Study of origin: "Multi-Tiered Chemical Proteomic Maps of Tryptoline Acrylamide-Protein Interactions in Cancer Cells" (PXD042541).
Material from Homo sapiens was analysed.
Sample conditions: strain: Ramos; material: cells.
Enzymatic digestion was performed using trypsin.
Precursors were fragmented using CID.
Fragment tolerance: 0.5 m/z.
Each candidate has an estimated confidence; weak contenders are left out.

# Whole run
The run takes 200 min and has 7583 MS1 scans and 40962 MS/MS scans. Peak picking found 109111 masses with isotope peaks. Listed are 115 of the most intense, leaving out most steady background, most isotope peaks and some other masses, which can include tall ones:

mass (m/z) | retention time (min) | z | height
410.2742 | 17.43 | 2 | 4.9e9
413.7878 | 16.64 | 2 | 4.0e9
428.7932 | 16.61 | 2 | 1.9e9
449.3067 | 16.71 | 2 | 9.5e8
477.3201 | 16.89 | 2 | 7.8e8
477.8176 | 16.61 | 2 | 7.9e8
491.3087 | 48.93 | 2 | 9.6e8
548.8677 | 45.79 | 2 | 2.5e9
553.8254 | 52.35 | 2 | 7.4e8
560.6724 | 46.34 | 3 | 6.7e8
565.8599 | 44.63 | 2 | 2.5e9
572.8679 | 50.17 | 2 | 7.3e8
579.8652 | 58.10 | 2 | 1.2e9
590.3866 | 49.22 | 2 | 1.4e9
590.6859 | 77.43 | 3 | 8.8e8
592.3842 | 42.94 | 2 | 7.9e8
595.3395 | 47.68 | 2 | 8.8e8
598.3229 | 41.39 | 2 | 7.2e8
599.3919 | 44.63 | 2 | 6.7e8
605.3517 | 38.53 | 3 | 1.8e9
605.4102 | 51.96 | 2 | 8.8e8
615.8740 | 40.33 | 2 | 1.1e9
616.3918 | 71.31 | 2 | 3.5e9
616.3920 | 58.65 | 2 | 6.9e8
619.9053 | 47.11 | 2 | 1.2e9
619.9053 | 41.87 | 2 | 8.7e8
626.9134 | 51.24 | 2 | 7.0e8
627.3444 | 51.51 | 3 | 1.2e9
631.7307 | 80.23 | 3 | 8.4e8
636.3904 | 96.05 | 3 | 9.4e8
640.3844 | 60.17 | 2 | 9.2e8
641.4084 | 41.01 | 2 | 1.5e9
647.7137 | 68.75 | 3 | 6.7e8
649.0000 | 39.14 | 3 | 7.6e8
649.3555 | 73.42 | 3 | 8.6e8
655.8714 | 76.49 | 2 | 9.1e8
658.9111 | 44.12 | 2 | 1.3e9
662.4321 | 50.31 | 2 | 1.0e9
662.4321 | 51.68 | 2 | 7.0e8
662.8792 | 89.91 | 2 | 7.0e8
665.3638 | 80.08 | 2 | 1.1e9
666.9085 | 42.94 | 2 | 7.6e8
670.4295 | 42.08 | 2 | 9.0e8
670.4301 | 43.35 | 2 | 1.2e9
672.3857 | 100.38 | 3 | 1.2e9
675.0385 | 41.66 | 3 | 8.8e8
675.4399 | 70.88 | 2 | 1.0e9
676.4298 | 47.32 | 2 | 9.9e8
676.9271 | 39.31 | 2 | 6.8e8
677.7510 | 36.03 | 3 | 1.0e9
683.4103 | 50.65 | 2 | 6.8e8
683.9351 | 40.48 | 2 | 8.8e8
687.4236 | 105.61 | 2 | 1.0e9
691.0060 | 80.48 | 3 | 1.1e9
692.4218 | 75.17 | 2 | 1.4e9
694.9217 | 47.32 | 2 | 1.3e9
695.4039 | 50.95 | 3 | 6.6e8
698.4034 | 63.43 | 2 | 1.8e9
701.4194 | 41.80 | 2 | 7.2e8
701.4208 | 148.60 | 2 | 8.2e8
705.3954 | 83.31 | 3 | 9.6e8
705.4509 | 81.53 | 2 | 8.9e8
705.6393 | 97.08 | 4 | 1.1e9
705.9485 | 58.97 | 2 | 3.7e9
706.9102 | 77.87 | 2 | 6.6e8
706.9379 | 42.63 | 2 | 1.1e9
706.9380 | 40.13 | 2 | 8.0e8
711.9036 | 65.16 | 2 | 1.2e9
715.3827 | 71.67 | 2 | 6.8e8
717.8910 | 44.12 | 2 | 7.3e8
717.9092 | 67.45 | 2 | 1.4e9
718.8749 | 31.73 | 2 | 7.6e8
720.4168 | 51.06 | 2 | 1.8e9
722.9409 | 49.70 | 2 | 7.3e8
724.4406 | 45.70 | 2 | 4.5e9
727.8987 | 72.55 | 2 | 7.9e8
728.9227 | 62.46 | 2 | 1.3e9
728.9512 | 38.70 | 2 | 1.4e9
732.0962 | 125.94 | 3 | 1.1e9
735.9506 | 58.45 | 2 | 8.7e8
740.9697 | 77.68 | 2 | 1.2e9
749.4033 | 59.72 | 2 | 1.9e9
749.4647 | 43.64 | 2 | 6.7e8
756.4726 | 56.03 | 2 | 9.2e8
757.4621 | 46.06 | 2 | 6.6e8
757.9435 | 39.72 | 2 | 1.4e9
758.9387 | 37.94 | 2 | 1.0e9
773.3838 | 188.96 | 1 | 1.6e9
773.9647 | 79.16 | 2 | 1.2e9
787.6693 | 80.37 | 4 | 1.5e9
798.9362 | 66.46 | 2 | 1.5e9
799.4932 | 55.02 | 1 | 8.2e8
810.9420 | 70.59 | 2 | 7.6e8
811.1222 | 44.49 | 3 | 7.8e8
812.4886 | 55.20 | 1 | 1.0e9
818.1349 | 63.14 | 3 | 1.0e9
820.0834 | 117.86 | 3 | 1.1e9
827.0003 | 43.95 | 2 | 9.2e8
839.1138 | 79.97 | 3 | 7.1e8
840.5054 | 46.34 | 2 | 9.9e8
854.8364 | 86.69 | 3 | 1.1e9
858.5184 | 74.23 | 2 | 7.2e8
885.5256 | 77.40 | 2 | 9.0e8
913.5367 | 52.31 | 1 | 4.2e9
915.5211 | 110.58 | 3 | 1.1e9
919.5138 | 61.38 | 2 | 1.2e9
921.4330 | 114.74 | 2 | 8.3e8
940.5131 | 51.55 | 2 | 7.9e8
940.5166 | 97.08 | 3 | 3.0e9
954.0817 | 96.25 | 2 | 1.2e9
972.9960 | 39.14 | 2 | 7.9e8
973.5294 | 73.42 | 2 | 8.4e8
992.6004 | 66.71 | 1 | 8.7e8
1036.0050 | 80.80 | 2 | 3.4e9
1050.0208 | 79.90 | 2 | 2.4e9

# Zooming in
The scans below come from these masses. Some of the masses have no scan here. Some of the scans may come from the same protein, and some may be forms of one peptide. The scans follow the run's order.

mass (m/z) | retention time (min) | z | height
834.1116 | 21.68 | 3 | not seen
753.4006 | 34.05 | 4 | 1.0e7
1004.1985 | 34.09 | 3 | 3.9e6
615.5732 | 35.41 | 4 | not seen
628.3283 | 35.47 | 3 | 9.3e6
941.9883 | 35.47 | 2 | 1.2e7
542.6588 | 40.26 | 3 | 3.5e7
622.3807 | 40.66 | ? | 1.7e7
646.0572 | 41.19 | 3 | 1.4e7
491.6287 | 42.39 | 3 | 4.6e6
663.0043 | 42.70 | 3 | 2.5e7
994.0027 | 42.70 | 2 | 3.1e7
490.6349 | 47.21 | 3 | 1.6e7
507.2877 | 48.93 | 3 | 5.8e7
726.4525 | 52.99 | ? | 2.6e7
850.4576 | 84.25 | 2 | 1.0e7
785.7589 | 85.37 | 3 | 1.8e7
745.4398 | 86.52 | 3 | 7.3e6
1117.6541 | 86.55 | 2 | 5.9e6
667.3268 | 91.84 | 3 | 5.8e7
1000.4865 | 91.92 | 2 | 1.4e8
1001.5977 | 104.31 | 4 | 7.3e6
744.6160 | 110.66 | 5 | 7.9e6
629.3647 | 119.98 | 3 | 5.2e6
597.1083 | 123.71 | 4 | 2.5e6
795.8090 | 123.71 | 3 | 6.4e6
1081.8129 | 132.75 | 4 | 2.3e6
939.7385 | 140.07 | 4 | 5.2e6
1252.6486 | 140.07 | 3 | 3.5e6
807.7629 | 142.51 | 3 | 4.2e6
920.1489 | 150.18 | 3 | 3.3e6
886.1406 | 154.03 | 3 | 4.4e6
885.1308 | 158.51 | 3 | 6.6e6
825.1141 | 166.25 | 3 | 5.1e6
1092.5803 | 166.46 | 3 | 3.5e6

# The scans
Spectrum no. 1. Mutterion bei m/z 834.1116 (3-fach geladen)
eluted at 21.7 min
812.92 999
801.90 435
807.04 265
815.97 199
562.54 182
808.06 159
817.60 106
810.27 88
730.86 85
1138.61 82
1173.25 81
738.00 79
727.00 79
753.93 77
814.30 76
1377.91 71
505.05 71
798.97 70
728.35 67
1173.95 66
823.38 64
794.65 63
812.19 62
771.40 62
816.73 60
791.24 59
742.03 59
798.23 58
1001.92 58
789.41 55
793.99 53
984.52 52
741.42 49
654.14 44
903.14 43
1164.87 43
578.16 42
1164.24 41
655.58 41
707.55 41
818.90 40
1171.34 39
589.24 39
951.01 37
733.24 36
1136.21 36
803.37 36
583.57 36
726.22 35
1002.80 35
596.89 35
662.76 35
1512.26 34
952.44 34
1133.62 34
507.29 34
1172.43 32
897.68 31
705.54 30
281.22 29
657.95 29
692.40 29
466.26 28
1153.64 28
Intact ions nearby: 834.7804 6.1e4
Peptide: [TMTpro]-K[TMTpro]AEADGSGQQNVGM[Oxidation]NLTR
Match probability: 0.90
Marked peaks: {"b4++": 505.05, "b5++": 562.54, "y10++": 589.24, "y6": 707.55, "b9++": 727.00, "b10++": 791.24, "b12++": 897.68, "y13": 1377.91}

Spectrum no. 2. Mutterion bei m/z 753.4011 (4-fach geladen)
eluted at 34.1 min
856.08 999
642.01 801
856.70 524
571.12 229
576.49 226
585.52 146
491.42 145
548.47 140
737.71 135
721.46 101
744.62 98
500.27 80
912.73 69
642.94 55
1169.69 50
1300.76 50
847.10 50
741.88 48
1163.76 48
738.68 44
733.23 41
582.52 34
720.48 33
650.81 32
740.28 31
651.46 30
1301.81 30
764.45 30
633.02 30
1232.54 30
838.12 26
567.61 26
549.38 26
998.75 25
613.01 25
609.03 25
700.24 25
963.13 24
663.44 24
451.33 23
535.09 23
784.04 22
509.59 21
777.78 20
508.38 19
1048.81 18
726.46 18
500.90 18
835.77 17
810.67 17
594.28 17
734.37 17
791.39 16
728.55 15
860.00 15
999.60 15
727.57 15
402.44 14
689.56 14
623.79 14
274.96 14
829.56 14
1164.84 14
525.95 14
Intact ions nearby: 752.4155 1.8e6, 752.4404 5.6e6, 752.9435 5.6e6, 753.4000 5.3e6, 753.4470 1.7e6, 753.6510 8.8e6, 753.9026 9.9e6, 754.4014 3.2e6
Peptide: [TMTpro]-MSQC[Carbamidomethyl]TSSTIPSSSQEK[TMTpro]DPK[TMTpro]
Match probability: 0.99
Marked peaks: {"y1": 451.33, "y2": 548.47, "y2 isotope": 549.38, "y10+++": 571.12, "b8-H2O++": 585.52, "y5++": 613.01, "b9-H2O++": 642.01, "b3": 651.46, "y3": 663.44, "y7++": 720.48, "y10-H2O++": 847.10, "y10++": 856.08, "y12++": 963.13, "b8-H2O": 1169.69, "b17++": 1232.54, "b9": 1300.76, "b9 isotope": 1301.81}

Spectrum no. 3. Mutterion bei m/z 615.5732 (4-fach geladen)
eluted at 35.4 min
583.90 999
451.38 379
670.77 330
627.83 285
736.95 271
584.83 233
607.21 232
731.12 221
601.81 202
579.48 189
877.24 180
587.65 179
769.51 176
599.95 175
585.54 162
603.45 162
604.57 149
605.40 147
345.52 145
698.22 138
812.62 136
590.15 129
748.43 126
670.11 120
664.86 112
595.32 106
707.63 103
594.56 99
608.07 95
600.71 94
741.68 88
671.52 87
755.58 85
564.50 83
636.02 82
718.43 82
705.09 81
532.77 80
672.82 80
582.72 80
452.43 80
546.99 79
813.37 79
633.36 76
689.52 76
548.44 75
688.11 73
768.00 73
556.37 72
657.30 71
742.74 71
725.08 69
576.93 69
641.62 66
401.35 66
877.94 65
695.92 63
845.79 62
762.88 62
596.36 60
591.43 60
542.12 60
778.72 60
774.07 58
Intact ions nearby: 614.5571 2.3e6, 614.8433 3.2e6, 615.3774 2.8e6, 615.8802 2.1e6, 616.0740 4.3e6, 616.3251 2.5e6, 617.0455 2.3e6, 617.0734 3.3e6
Peptide: [TMTpro]-LTHFDHYNQYEQQK[TMTpro]
Match probability: 0.90
Marked peaks: {"y1": 451.38, "y1 isotope": 452.43, "y6++": 564.50, "y2": 579.48, "b13+++": 670.77, "y3": 707.63, "b9++": 731.12, "b10++": 812.62, "b11++": 877.24}

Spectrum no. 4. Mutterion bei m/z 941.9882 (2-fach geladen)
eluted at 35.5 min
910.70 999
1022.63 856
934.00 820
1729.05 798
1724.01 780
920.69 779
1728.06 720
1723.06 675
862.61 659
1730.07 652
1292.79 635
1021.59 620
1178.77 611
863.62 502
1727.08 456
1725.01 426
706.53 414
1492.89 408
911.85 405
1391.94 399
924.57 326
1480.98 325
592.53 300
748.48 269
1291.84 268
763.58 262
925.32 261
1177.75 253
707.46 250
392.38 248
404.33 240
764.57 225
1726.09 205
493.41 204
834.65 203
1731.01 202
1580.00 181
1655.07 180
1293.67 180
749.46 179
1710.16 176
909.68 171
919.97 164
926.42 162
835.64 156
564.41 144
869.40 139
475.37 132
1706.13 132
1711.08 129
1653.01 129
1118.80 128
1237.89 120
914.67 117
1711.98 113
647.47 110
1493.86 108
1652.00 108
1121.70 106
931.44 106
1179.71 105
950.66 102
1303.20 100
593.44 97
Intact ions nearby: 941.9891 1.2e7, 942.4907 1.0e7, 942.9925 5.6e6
Peptide: [TMTpro]-STVNGVSWTNETQR
Match probability: 0.99
Marked peaks: {"b1": 392.38, "y3": 404.33, "b2-H2O": 475.37, "b2": 493.41, "a3": 564.41, "b3": 592.53, "b3 isotope": 593.44, "y5": 647.47, "b4": 706.53, "b4 isotope": 707.46, "y6": 748.48, "b5": 763.58, "a6": 834.65, "b6": 862.61, "y8": 1021.59, "y10": 1177.75, "y11": 1291.84}

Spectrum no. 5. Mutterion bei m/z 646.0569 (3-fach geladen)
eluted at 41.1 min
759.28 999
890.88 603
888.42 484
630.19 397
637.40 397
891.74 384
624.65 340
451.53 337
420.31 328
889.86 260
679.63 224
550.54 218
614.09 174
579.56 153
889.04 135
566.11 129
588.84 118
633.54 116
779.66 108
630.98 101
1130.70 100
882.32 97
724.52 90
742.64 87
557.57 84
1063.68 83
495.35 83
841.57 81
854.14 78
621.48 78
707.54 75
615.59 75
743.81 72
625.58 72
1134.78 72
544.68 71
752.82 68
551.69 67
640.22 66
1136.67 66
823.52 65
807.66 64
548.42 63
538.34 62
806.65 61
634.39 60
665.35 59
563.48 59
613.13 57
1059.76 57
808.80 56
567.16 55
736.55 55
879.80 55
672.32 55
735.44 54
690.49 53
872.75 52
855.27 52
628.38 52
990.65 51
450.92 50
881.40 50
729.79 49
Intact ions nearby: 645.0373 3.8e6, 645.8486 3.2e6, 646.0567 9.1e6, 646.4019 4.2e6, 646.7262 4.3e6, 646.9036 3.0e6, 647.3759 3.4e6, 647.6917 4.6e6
Peptide: [TMTpro]-DLRQELAVQQK[TMTpro]
Match probability: 0.98
Marked peaks: {"b1": 420.31, "y1": 451.53, "b7++": 566.11, "y2": 579.56, "y8++": 624.65, "b9++": 679.63, "y3-NH3": 690.49, "y3": 707.54, "y10++": 759.28, "y4": 806.65, "y6": 990.65, "b6": 1059.76, "b7": 1130.70}

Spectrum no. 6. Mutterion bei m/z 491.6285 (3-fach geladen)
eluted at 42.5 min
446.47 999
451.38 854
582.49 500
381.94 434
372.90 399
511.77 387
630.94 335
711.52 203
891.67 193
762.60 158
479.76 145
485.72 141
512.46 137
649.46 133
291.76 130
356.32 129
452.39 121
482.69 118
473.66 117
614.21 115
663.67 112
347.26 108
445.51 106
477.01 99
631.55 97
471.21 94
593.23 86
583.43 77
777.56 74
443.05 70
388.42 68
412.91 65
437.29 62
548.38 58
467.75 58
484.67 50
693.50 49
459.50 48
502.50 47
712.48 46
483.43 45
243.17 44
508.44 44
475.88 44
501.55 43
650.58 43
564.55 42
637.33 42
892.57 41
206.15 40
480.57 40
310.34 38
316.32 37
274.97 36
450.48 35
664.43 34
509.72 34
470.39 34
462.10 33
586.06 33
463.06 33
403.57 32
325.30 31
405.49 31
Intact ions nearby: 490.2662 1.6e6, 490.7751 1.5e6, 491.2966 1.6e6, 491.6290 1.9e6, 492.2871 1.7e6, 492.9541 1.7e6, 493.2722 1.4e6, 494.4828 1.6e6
Peptide: [TMTpro]-AATTIEMK[TMTpro]
Match probability: 0.98
Marked peaks: {"y2++": 291.76, "b4++": 325.30, "y3++": 356.32, "b5-H2O++": 372.90, "b5++": 381.94, "y4++": 412.91, "b6++": 446.47, "y1": 451.38, "y1 isotope": 452.39, "precursor-H2O+++": 485.72, "b7++": 511.77, "b3": 548.38, "y2": 582.49, "y2 isotope": 583.43, "b4": 649.46, "b4 isotope": 650.58, "y3-H2O": 693.50, "y3": 711.52, "y3 isotope": 712.48, "b5": 762.60, "b6": 891.67, "b6 isotope": 892.57}

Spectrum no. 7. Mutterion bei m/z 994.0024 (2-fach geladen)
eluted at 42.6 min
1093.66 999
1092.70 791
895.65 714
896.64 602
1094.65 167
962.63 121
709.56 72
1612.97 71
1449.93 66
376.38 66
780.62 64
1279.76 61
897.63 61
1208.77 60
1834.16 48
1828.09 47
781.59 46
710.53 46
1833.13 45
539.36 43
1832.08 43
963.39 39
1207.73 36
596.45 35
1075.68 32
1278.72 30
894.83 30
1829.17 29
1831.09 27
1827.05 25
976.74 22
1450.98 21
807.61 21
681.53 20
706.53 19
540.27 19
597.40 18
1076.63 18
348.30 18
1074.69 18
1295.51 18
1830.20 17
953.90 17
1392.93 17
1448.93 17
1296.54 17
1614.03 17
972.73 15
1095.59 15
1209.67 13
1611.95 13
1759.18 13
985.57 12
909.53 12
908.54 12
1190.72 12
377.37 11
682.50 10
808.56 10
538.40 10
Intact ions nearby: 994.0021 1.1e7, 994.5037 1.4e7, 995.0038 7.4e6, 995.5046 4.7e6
Peptide: [TMTpro]-AYGLADPSTTGQMSGAR
Match probability: 0.99
Marked peaks: {"b1": 376.38, "b1 isotope": 377.37, "b2": 539.36, "b2 isotope": 540.27, "b3": 596.45, "b3 isotope": 597.40, "b4": 709.56, "b5": 780.62, "y8": 807.61, "y8 isotope": 808.56, "b6": 895.65, "y11-NH3": 1075.68, "y11-NH3 isotope": 1076.63, "y11": 1092.70, "y12": 1207.73, "y13": 1278.72, "b12-NH3": 1449.93, "b12-NH3 isotope": 1450.98}

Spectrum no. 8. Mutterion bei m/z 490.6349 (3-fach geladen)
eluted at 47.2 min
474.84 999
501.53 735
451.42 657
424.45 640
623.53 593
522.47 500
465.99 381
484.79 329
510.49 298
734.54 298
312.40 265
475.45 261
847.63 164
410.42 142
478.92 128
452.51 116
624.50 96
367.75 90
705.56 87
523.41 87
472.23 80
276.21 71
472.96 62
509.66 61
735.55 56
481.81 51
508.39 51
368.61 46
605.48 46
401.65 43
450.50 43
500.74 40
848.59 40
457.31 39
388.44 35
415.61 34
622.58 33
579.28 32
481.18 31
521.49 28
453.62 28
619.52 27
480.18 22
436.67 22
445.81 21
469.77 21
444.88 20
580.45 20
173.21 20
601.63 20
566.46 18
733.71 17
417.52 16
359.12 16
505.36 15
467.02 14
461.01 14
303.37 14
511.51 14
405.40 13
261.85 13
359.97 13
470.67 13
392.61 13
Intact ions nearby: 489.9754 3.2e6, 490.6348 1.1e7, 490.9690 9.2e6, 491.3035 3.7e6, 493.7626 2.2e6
Peptide: [TMTpro]-SLNDITAK[TMTpro]
Match probability: 0.99
Marked peaks: {"y3++": 312.40, "b4++": 367.75, "b5++": 424.45, "y1": 451.42, "y1 isotope": 452.51, "b6-H2O++": 465.99, "b6++": 474.84, "precursor-H2O+++": 484.79, "b7-H2O++": 501.53, "b7++": 510.49, "y2": 522.47, "y2 isotope": 523.41, "y3-H2O": 605.48, "b3": 619.52, "y3": 623.53, "y3 isotope": 624.50, "b4": 734.54, "b4 isotope": 735.55, "b5": 847.63, "b5 isotope": 848.59}

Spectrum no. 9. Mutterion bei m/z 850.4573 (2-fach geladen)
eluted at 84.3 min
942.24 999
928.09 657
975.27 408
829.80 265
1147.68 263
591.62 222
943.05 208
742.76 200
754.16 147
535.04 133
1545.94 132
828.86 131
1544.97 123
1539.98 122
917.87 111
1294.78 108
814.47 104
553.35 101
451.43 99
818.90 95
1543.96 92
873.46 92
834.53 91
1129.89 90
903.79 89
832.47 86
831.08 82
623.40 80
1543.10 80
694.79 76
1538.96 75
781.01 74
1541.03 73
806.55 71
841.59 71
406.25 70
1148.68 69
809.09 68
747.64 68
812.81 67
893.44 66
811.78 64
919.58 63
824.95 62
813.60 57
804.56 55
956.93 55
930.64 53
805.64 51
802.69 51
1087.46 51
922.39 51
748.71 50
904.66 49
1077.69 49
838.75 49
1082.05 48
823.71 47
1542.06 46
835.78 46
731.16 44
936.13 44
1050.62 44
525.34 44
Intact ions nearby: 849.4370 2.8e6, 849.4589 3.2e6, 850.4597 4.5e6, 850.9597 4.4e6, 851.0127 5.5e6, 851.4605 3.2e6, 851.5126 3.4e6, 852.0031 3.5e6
Peptide: [TMTpro]-TFPSNPESFITR
Match probability: 0.90
Marked peaks: {"b1": 406.25, "a2": 525.34, "b2": 553.35, "y5": 623.40, "a5": 823.71, "y7-NH3": 832.47, "b5-NH3": 834.53, "precursor-H2O++": 841.59, "b6-H2O": 930.64, "y9": 1050.62, "b7": 1077.69, "y10": 1147.68, "y10 isotope": 1148.68, "y11": 1294.78}

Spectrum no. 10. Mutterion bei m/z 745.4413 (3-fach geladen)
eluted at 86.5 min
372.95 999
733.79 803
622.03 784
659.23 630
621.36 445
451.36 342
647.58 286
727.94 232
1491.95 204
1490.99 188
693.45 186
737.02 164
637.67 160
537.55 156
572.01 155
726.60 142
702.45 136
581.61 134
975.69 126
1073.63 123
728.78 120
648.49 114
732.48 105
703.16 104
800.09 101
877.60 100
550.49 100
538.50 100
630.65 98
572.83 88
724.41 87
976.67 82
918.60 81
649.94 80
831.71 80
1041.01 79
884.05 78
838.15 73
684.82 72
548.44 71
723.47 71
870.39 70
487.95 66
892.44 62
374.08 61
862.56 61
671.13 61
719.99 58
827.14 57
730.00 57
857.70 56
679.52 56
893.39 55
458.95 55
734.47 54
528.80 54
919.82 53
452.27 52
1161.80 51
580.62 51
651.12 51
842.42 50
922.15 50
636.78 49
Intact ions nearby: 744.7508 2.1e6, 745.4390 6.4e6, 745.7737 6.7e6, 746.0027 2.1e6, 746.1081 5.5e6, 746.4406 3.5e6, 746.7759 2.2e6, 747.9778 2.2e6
Peptide: [TMTpro]-AVSLDSPVSVGSSPPVK[TMTpro]
Match probability: 0.99
Marked peaks: {"y4++": 372.95, "y1": 451.36, "y1 isotope": 452.27, "b8++": 537.55, "y2": 550.49, "b9-H2O++": 572.01, "y9++": 581.61, "b10-H2O++": 621.36, "y3": 647.58, "y3 isotope": 648.49, "b11-H2O++": 649.94, "b11++": 659.23, "y11++": 679.52, "b12-H2O++": 693.45, "b12++": 702.45, "y4-H2O": 726.60, "b13-H2O++": 737.02, "y5": 831.71, "b6": 877.60, "y6": 918.60, "y7": 975.69, "y7 isotope": 976.67, "b8": 1073.63, "y9": 1161.80, "b13": 1490.99, "b13 isotope": 1491.95}

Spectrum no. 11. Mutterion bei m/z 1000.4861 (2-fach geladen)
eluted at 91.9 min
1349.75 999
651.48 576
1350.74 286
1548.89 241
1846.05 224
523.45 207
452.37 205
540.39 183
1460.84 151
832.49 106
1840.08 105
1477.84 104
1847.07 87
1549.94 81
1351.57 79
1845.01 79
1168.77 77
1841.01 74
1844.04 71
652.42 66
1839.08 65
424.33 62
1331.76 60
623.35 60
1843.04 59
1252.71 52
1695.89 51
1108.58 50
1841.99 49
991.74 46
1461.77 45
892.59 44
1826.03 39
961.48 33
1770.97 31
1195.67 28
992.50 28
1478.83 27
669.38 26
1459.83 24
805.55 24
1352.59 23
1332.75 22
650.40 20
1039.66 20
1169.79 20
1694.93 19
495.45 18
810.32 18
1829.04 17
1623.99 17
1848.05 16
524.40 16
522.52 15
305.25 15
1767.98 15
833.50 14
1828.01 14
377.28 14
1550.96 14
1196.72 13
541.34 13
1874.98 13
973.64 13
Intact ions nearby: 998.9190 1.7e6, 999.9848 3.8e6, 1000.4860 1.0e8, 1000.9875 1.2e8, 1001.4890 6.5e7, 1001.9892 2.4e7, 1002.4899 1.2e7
Peptide: [TMTpro]-FAQPGSFEYEYAMR
Match probability: 0.99
Marked peaks: {"y3": 377.28, "a1": 424.33, "b1": 452.37, "a2": 495.45, "b2": 523.45, "b2 isotope": 524.40, "y4": 540.39, "y4 isotope": 541.34, "b3": 651.48, "y5": 669.38, "b5": 805.55, "y6": 832.49, "y6 isotope": 833.50, "b6": 892.59, "y7": 961.48, "precursor-H2O++": 991.74, "b7": 1039.66, "y8": 1108.58, "b8": 1168.77, "b8 isotope": 1169.79, "y9": 1195.67, "y9 isotope": 1196.72, "y10": 1252.71, "y11": 1349.75, "y11 isotope": 1350.74, "y12-H2O": 1459.83, "b10": 1460.84, "b10 isotope": 1461.77, "y12": 1477.84, "y12 isotope": 1478.83, "y13": 1548.89, "y13 isotope": 1549.94, "b12": 1694.93, "b13": 1826.03}

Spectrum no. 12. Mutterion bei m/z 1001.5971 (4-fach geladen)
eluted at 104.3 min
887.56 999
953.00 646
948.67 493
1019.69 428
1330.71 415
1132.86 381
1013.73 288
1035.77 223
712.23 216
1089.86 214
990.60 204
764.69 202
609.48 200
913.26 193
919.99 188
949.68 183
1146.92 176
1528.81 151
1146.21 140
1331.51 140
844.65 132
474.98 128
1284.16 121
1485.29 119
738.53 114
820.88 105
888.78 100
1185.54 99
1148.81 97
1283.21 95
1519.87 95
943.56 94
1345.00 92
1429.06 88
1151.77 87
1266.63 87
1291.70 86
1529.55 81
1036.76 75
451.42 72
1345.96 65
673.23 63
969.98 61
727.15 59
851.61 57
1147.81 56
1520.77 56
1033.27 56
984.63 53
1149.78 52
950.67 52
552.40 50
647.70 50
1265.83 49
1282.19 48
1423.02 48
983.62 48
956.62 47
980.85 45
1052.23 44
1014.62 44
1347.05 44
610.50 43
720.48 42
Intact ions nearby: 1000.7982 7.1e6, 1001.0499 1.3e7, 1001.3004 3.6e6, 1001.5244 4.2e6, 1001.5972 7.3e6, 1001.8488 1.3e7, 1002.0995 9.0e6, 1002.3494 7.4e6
Peptide: [TMTpro]-TLVNK[TMTpro]EEPPK[TMTpro]ELPAAEPVLSPLEGTK[TMTpro]
Match probability: 0.99
Marked peaks: {"y1": 451.42, "y6++": 474.98, "y2": 552.40, "y3": 609.48, "y3 isotope": 610.50, "b6++": 647.70, "y10++": 673.23, "b7++": 712.23, "y4-H2O": 720.48, "y4": 738.53, "b14+++": 820.88, "b15+++": 844.65, "y5": 851.61, "b16+++": 887.56, "b17+++": 919.99, "y6": 948.67, "y6 isotope": 949.68, "b18+++": 953.00, "b19+++": 990.60, "b20+++": 1019.69, "y7": 1035.77, "y7 isotope": 1036.76, "b11++": 1089.86, "b12++": 1146.21, "y8": 1148.81, "y8 isotope": 1149.78, "b24+++": 1151.77, "y19++": 1291.70, "b16++": 1330.71, "y10": 1345.00, "y10 isotope": 1345.96, "b7": 1423.02, "b19++": 1485.29, "b20++": 1528.81}

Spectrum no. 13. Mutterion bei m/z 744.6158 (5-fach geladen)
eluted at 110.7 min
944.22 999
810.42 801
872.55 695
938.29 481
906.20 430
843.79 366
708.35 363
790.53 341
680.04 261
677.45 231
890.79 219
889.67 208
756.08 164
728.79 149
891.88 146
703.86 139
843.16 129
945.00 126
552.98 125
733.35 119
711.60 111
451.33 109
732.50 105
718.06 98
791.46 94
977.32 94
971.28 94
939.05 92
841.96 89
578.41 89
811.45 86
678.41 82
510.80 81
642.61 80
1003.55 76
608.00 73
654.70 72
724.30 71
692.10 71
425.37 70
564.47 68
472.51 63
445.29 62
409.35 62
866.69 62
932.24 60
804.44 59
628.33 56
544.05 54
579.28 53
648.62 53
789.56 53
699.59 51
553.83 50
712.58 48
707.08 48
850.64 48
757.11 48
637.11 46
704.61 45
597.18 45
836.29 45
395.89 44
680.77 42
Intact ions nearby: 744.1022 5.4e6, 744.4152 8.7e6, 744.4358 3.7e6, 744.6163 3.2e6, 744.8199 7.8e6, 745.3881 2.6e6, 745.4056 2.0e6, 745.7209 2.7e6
Peptide: [TMTpro]-QEDLVNTSVYNILHEEDRK[TMTpro]DFLK[TMTpro] as its M+1 isotope
Match probability: 0.98
Marked peaks: {"y1": 451.33, "y2": 564.47, "b3": 677.45, "b3 isotope": 678.41, "y6++": 708.35, "y3": 711.60, "y3 isotope": 712.58, "y12+++": 718.06, "y13+++": 756.08, "b4": 790.53, "b4 isotope": 791.46, "y14+++": 810.42, "y16+++ or b5-NH3": 872.55, "b5": 889.67, "y17+++": 906.20, "y18+++": 944.22, "b6": 1003.55}

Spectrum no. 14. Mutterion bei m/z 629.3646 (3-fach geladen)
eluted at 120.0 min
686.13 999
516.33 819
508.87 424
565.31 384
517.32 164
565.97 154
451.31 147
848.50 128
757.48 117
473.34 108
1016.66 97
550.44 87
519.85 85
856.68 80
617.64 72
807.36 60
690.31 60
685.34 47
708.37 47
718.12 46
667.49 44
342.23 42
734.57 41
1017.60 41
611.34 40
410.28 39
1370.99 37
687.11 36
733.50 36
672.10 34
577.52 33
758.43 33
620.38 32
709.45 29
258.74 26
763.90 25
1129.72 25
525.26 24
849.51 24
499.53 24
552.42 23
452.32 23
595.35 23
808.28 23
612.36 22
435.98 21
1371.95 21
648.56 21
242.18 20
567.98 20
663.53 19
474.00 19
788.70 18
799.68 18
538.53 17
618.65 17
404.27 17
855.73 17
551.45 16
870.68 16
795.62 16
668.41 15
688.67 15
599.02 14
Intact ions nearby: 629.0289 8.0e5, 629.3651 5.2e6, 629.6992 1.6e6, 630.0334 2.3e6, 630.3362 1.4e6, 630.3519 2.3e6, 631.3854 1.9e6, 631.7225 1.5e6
Peptide: [TMTpro]-VTVEDPALQIPPFR
Match probability: 0.90
Marked peaks: {"y4++": 258.74, "b1": 404.27, "y7++": 435.98, "b6++": 473.34, "b7++": 508.87, "y4": 516.33, "y4 isotope": 517.32, "y9++": 519.85, "b8++": 565.31, "y10++": 577.52, "y5-H2O": 611.34, "b9-H2O++": 620.38, "b10++": 686.13, "b4": 733.50, "b11++": 734.57, "y6": 757.48, "y6 isotope": 758.43, "b5": 848.50, "b5 isotope": 849.51, "b13++": 856.68, "b7": 1016.66, "b7 isotope": 1017.60, "b8": 1129.72, "b10": 1370.99, "b10 isotope": 1371.95}

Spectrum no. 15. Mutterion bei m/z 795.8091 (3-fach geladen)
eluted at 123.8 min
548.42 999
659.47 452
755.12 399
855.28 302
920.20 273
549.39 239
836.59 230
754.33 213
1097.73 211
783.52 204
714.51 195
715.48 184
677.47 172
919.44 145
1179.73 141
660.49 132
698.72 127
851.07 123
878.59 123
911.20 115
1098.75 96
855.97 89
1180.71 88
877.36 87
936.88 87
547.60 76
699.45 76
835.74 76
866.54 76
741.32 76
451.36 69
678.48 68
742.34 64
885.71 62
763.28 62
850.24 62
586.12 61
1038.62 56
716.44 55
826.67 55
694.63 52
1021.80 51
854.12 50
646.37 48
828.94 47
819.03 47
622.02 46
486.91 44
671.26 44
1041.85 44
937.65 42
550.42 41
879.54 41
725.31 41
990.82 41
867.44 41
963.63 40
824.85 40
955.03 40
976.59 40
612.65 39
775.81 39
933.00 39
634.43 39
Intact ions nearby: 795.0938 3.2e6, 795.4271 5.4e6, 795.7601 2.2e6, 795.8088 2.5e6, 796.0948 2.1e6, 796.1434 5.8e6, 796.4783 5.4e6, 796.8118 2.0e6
Peptide: [TMTpro]-ALGIPELVNQGQALEPK[TMTpro]
Match probability: 0.99
Marked peaks: {"y1": 451.36, "y2": 548.42, "b4": 659.47, "b4 isotope": 660.49, "y3": 677.47, "y3 isotope": 678.48, "y10++": 694.63, "b14++": 855.28, "b6": 885.71, "b15++": 919.44, "b8": 1097.73, "b8 isotope": 1098.75}

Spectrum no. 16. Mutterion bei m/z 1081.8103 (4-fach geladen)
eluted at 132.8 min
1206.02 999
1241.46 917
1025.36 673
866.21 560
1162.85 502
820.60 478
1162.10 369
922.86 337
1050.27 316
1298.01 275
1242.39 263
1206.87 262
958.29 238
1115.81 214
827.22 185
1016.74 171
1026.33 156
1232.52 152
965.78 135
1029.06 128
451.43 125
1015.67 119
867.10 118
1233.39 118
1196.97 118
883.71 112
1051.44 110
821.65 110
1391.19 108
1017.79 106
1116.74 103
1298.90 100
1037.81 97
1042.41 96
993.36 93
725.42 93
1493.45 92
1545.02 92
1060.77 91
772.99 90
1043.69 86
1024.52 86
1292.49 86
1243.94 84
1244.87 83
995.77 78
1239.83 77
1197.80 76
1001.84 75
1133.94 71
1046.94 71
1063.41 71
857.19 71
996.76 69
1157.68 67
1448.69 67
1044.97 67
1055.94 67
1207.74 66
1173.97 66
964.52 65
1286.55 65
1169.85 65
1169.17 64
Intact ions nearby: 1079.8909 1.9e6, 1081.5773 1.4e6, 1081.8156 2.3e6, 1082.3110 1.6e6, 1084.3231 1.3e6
Peptide: [TMTpro]-AQSTQPVVQDADWLASC[Carbamidomethyl]NPDALFQEDSYK[TMTpro]K[TMTpro]
Match probability: 0.99
Marked peaks: {"y1": 451.43, "b5": 820.60, "b5 isotope": 821.65, "y8++": 827.22, "y2": 883.71, "b14++": 922.86, "b15++": 958.29, "b16++": 1001.84, "b7": 1016.74, "b7 isotope": 1017.79, "y12++": 1025.36, "y3": 1046.94, "b8": 1115.81, "b8 isotope": 1116.74, "y4": 1133.94, "y14++": 1162.10, "y25+++": 1169.17, "y15-H2O++": 1196.97, "y15++": 1206.02, "y16++": 1241.46, "b9": 1243.94, "y17++": 1298.01, "y18++": 1391.19, "y19++": 1448.69, "b12": 1545.02}

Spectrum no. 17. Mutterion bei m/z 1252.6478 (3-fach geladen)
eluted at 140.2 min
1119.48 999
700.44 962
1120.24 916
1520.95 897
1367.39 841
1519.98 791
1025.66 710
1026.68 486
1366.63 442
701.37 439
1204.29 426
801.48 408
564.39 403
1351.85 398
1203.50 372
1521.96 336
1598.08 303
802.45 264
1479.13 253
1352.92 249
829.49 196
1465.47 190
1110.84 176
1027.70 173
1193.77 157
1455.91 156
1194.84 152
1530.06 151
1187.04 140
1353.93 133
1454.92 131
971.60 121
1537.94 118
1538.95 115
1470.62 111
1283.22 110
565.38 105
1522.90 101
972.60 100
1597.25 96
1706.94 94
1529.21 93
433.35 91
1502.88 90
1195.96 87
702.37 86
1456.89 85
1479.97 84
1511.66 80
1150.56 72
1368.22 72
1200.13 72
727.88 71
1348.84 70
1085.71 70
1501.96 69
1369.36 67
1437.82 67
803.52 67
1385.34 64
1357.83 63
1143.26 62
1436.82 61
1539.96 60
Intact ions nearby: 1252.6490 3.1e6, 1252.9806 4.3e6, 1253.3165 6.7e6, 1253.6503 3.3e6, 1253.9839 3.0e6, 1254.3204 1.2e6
Peptide: [TMTpro]-GAMPPAPVPAGTPAPPGPATMMPDGTLGLTPPTTER
Match probability: 0.90
Marked peaks: {"b2": 433.35, "b3": 564.39, "b3 isotope": 565.38, "y6": 700.44, "y6 isotope": 701.37, "y14++": 727.88, "y7": 801.48, "y7 isotope": 802.45, "b6": 829.49, "y9": 971.60, "b8": 1025.66, "b8 isotope": 1026.68, "y22++": 1119.48, "b10": 1193.77, "b23++": 1200.13, "y24++": 1203.50, "b12": 1351.85, "b12 isotope": 1352.92, "y13": 1357.83, "y28++": 1366.63, "y14-H2O": 1436.82, "y14-NH3": 1437.82, "y14": 1454.92, "b14-H2O": 1501.96, "b14-NH3": 1502.88, "b14 or b30-H2O++": 1519.98, "b30++": 1529.21, "y33++": 1597.25}

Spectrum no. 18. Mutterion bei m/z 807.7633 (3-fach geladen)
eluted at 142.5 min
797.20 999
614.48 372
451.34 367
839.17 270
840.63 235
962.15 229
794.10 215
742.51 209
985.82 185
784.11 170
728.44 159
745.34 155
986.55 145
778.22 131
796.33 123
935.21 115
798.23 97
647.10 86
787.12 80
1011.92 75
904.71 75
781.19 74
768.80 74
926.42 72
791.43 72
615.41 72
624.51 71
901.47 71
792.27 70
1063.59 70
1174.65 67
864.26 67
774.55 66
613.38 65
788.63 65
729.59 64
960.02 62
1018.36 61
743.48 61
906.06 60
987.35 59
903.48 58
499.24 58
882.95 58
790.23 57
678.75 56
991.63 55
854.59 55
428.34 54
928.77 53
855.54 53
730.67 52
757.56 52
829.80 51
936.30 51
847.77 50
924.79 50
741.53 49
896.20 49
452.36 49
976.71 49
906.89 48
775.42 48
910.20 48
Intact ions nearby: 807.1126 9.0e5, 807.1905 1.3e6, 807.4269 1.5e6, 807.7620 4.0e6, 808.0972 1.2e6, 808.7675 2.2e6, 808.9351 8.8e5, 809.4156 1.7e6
Peptide: DGNIVFVSENVTQYLQYK[TMTpro]
Match probability: 0.99
Marked peaks: {"y1": 451.34, "y1 isotope": 452.36, "b5": 499.24, "y2": 614.48, "y2 isotope": 615.41, "b7-NH3": 728.44, "b7-NH3 isotope": 729.59, "y3": 742.51, "y3 isotope": 743.48, "b7": 745.34, "b14++": 784.11, "y11++": 839.17, "b15++": 840.63, "y13++": 962.15, "b17++": 985.82, "b11": 1174.65}

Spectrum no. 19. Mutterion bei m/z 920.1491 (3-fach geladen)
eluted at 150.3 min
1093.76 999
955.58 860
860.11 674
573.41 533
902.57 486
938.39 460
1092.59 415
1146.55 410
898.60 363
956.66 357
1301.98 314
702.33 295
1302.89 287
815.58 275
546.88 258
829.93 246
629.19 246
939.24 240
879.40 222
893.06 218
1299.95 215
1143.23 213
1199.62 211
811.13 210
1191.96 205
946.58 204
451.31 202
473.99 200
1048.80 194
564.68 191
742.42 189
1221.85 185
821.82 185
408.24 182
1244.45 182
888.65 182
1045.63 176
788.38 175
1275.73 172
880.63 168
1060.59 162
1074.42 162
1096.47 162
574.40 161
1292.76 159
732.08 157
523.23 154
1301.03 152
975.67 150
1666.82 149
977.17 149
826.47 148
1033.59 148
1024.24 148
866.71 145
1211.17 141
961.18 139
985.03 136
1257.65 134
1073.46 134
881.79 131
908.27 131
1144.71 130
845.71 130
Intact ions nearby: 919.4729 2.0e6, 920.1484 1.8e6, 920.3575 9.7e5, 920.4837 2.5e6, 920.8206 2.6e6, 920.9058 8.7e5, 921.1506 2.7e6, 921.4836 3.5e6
Peptide: [TMTpro]-GPENIMVTEYVEHGPLDVWLR
Match probability: 0.99
Marked peaks: {"y10+++ or b5++": 408.24, "y9++": 546.88, "y4": 573.41, "y4 isotope": 574.40, "b4": 702.33, "y12++": 742.42, "b5": 815.58, "y7": 898.60, "b13++": 902.57, "b6": 946.58, "y8": 955.58, "y8 isotope": 956.66, "b7": 1045.63, "y9": 1092.59, "b17++": 1093.76, "b18++": 1143.23, "b8": 1146.55, "y10": 1221.85, "b9-H2O": 1257.65, "b9": 1275.73, "b20++": 1292.76, "b12": 1666.82}

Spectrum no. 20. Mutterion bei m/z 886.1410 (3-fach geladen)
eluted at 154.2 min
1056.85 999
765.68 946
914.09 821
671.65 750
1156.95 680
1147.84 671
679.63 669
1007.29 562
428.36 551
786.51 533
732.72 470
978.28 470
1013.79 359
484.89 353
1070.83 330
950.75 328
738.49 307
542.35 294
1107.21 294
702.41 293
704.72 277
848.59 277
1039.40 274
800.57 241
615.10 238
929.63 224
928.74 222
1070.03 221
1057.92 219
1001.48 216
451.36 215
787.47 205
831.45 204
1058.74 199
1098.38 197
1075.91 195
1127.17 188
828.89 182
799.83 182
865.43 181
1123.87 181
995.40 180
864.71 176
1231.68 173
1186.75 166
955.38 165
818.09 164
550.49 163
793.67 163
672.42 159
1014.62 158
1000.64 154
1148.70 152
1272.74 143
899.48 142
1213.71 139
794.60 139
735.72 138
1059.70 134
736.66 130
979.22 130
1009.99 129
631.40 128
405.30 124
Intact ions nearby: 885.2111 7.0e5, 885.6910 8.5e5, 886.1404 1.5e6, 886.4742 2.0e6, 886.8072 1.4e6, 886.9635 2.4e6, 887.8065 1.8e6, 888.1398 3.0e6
Peptide: [TMTpro]-NAVLEHMEELQEQVALLTER
Match probability: 0.99
Marked peaks: {"y3": 405.30, "b6++": 484.89, "b7++": 550.49, "b8++": 615.10, "y5": 631.40, "b9++": 679.63, "y6 or b4": 702.41, "b11++": 799.83, "b5": 831.45, "b12++": 864.71, "b13++": 928.74, "y8": 929.63, "b14++ or y16++": 978.28, "b15++": 1013.79, "b16++": 1070.03, "y10": 1186.75}

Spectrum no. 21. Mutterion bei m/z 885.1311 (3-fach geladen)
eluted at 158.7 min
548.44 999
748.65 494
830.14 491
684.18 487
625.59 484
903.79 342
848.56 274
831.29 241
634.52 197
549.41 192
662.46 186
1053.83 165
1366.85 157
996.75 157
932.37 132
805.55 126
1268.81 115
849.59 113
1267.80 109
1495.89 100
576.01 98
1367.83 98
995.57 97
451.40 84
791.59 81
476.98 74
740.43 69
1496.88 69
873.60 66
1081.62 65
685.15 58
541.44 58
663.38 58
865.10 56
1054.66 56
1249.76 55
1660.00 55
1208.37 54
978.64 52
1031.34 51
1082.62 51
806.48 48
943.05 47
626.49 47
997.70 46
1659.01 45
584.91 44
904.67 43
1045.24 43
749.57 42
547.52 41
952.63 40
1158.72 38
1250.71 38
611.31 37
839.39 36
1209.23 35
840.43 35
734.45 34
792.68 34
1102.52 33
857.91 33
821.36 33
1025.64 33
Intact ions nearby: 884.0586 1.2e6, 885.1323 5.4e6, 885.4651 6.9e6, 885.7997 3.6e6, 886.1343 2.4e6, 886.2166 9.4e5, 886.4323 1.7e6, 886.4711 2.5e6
Peptide: [TMTpro]-TAQEAFESVVEYFGENPK[TMTpro]
Match probability: 0.99
Marked peaks: {"y1": 451.40, "y2": 548.44, "y2 isotope": 549.41, "b9-H2O++": 625.59, "b9++": 634.52, "y3": 662.46, "y3 isotope": 663.38, "b10++": 684.18, "b4": 734.45, "b11++": 748.65, "y4": 791.59, "y4 isotope": 792.68, "b5": 805.55, "b5 isotope": 806.48, "b12++": 830.14, "y5": 848.56, "y5 isotope": 849.59, "b13++": 903.79, "b14++": 932.37, "b6": 952.63, "y6-NH3": 978.64, "y6": 995.57, "b15++": 996.75, "b16++": 1053.83, "b7": 1081.62, "b7 isotope": 1082.62, "y7": 1158.72, "b9-H2O": 1249.76, "b9": 1267.80, "b10": 1366.85, "b10 isotope": 1367.83, "b11": 1495.89, "b11 isotope": 1496.88, "b12": 1659.01, "b12 isotope": 1660.00}

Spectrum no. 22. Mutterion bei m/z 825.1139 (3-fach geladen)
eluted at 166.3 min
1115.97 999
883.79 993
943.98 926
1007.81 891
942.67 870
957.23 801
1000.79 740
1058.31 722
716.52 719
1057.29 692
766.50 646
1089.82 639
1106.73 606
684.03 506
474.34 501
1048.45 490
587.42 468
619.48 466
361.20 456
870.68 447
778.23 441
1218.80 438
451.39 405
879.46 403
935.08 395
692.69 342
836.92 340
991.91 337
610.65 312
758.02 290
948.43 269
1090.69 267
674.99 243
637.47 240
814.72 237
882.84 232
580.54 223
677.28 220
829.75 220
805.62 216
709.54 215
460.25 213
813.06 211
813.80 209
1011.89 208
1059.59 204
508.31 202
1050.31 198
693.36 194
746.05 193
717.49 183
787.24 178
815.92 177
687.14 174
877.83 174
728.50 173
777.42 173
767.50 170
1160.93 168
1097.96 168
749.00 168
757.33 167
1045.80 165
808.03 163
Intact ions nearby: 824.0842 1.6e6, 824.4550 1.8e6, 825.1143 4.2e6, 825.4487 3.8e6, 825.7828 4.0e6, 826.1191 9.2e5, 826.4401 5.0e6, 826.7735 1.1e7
Peptide: NEDTTFDK[TMTpro]EFLLELLVSR
Match probability: 0.99
Marked peaks: {"y3": 361.20, "b4": 460.25, "y4": 474.34, "y5": 587.42, "y6": 716.52, "y6 isotope": 717.49, "b10++": 766.50, "y17+++": 787.24, "b12++": 879.46, "y12++": 883.79, "y8": 942.67, "b13++": 943.98, "y13++": 957.23, "b14++": 1000.79, "y14++": 1007.81, "b15++": 1057.29, "y15++": 1058.31, "y9": 1089.82, "y9 isotope": 1090.69, "b16++": 1106.73, "y16++": 1115.97, "y10": 1218.80}

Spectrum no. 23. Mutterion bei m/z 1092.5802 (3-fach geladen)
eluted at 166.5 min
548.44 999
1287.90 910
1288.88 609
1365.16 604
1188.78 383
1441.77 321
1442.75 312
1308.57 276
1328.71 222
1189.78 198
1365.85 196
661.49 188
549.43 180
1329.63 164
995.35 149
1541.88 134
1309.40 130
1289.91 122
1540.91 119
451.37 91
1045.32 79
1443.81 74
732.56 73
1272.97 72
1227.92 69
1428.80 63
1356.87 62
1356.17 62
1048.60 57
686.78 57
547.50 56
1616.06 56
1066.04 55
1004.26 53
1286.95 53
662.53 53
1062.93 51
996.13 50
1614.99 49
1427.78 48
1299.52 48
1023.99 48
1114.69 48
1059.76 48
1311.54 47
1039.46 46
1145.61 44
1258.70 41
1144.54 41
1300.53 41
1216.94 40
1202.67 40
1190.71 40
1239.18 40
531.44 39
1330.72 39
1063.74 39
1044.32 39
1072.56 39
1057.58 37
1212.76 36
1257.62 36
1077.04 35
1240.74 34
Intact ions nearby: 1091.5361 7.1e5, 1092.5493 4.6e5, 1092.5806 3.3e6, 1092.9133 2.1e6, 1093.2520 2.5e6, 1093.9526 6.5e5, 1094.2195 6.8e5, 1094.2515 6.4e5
Peptide: [TMTpro]-IIWDENIVPTEYYSGEGC[Carbamidomethyl]LALPK[TMTpro]
Match probability: 0.90
Marked peaks: {"y1": 451.37, "y2": 548.44, "y2 isotope": 549.43, "y3": 661.49, "y3 isotope": 662.53, "y4": 732.56, "y15++": 995.35, "b6-H2O": 1057.58, "b7": 1188.78, "b7 isotope": 1189.78, "b8": 1287.90, "b8 isotope": 1288.88, "b20++": 1308.57, "a9": 1356.87, "b21++": 1365.16, "b11": 1614.99, "b11 isotope": 1616.06}

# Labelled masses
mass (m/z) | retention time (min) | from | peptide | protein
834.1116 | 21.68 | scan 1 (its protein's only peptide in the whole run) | [TMTpro]-K[TMTpro]AEADGSGQQNVGM[Oxidation]NLTR | PHC1 (rests on one peptide)
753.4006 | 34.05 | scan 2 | [TMTpro]-MSQC[Carbamidomethyl]TSSTIPSSSQEK[TMTpro]DPK[TMTpro] | NCOA3
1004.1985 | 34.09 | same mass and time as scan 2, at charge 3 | [TMTpro]-MSQC[Carbamidomethyl]TSSTIPSSSQEK[TMTpro]DPK[TMTpro] | NCOA3
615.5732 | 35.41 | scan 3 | [TMTpro]-LTHFDHYNQYEQQK[TMTpro] | CHD7
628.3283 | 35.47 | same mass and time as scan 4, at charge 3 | [TMTpro]-STVNGVSWTNETQR | NCOA3
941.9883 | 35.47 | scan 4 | [TMTpro]-STVNGVSWTNETQR | NCOA3
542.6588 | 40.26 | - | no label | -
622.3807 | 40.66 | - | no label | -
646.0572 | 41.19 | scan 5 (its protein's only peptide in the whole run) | [TMTpro]-DLRQELAVQQK[TMTpro] | NDE1 (rests on one peptide)
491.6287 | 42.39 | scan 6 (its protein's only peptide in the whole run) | [TMTpro]-AATTIEMK[TMTpro] | PPWD1 (rests on one peptide)
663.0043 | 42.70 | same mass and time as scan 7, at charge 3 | [TMTpro]-AYGLADPSTTGQMSGAR | NCOA3
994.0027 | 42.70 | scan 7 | [TMTpro]-AYGLADPSTTGQMSGAR | NCOA3
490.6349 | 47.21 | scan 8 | [TMTpro]-SLNDITAK[TMTpro] | ATP5PO
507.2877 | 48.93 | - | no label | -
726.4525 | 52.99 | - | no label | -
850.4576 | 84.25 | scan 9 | [TMTpro]-TFPSNPESFITR | NCOA3
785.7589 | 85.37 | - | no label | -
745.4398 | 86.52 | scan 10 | [TMTpro]-AVSLDSPVSVGSSPPVK[TMTpro] | NCOA3
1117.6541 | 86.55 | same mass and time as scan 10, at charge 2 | [TMTpro]-AVSLDSPVSVGSSPPVK[TMTpro] | NCOA3
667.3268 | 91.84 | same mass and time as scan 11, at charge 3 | [TMTpro]-FAQPGSFEYEYAMR | NONO
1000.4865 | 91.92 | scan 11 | [TMTpro]-FAQPGSFEYEYAMR | NONO
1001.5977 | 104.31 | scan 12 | [TMTpro]-TLVNK[TMTpro]EEPPK[TMTpro]ELPAAEPVLSPLEGTK[TMTpro] | POLDIP3
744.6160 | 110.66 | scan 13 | [TMTpro]-QEDLVNTSVYNILHEEDRK[TMTpro]DFLK[TMTpro] as its M+1 isotope | NCOA3
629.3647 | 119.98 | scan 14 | [TMTpro]-VTVEDPALQIPPFR | AQR
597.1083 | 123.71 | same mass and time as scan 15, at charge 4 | [TMTpro]-ALGIPELVNQGQALEPK[TMTpro] | NCOA3
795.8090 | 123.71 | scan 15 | [TMTpro]-ALGIPELVNQGQALEPK[TMTpro] | NCOA3
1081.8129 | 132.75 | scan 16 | [TMTpro]-AQSTQPVVQDADWLASC[Carbamidomethyl]NPDALFQEDSYK[TMTpro]K[TMTpro] | CHD7
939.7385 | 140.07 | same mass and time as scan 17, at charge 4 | [TMTpro]-GAMPPAPVPAGTPAPPGPATMMPDGTLGLTPPTTER | NONO
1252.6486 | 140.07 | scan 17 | [TMTpro]-GAMPPAPVPAGTPAPPGPATMMPDGTLGLTPPTTER | NONO
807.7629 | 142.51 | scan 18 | DGNIVFVSENVTQYLQYK[TMTpro] | NCOA3
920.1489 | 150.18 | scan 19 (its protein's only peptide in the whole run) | [TMTpro]-GPENIMVTEYVEHGPLDVWLR | TYK2 (rests on one peptide)
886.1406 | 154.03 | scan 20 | [TMTpro]-NAVLEHMEELQEQVALLTER | FMNL1
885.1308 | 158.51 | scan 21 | [TMTpro]-TAQEAFESVVEYFGENPK[TMTpro] | FMNL1
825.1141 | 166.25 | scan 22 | NEDTTFDK[TMTpro]EFLLELLVSR | AQR
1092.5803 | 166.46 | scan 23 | [TMTpro]-IIWDENIVPTEYYSGEGC[Carbamidomethyl]LALPK[TMTpro] | AQR

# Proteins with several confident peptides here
- Scans 2, 4, 7, 9, 10, 13, 15 and 18: 8 peptides of Nuclear receptor coactivator 3 (NCOA3, Q9Y6Q9). These scans cover residues 131-171, 176-189, 259-270, 416-432, 766-784, 855-871 and 1075-1091 of its 1424 residues.
- Scans 3 and 16: 2 peptides of Chromodomain-helicase-DNA-binding protein 7 (CHD7, Q9P2D1). These scans cover residues 66-79 and 1700-1729 of its 2997 residues.
- Scans 11 and 17: 2 peptides of Non-POU domain-containing octamer-binding protein (NONO, Q15233). These scans cover residues 257-270 and 399-434 of its 471 residues.
- Scans 14, 22 and 23: 3 peptides of RNA helicase aquarius (AQR, O60306). These scans cover residues 393-410, 432-454 and 735-748 of its 1485 residues.
- Scans 20 and 21: 2 peptides of Formin-like protein 1 (FMNL1, O95466). These scans cover residues 395-414 and 962-979 of its 1100 residues.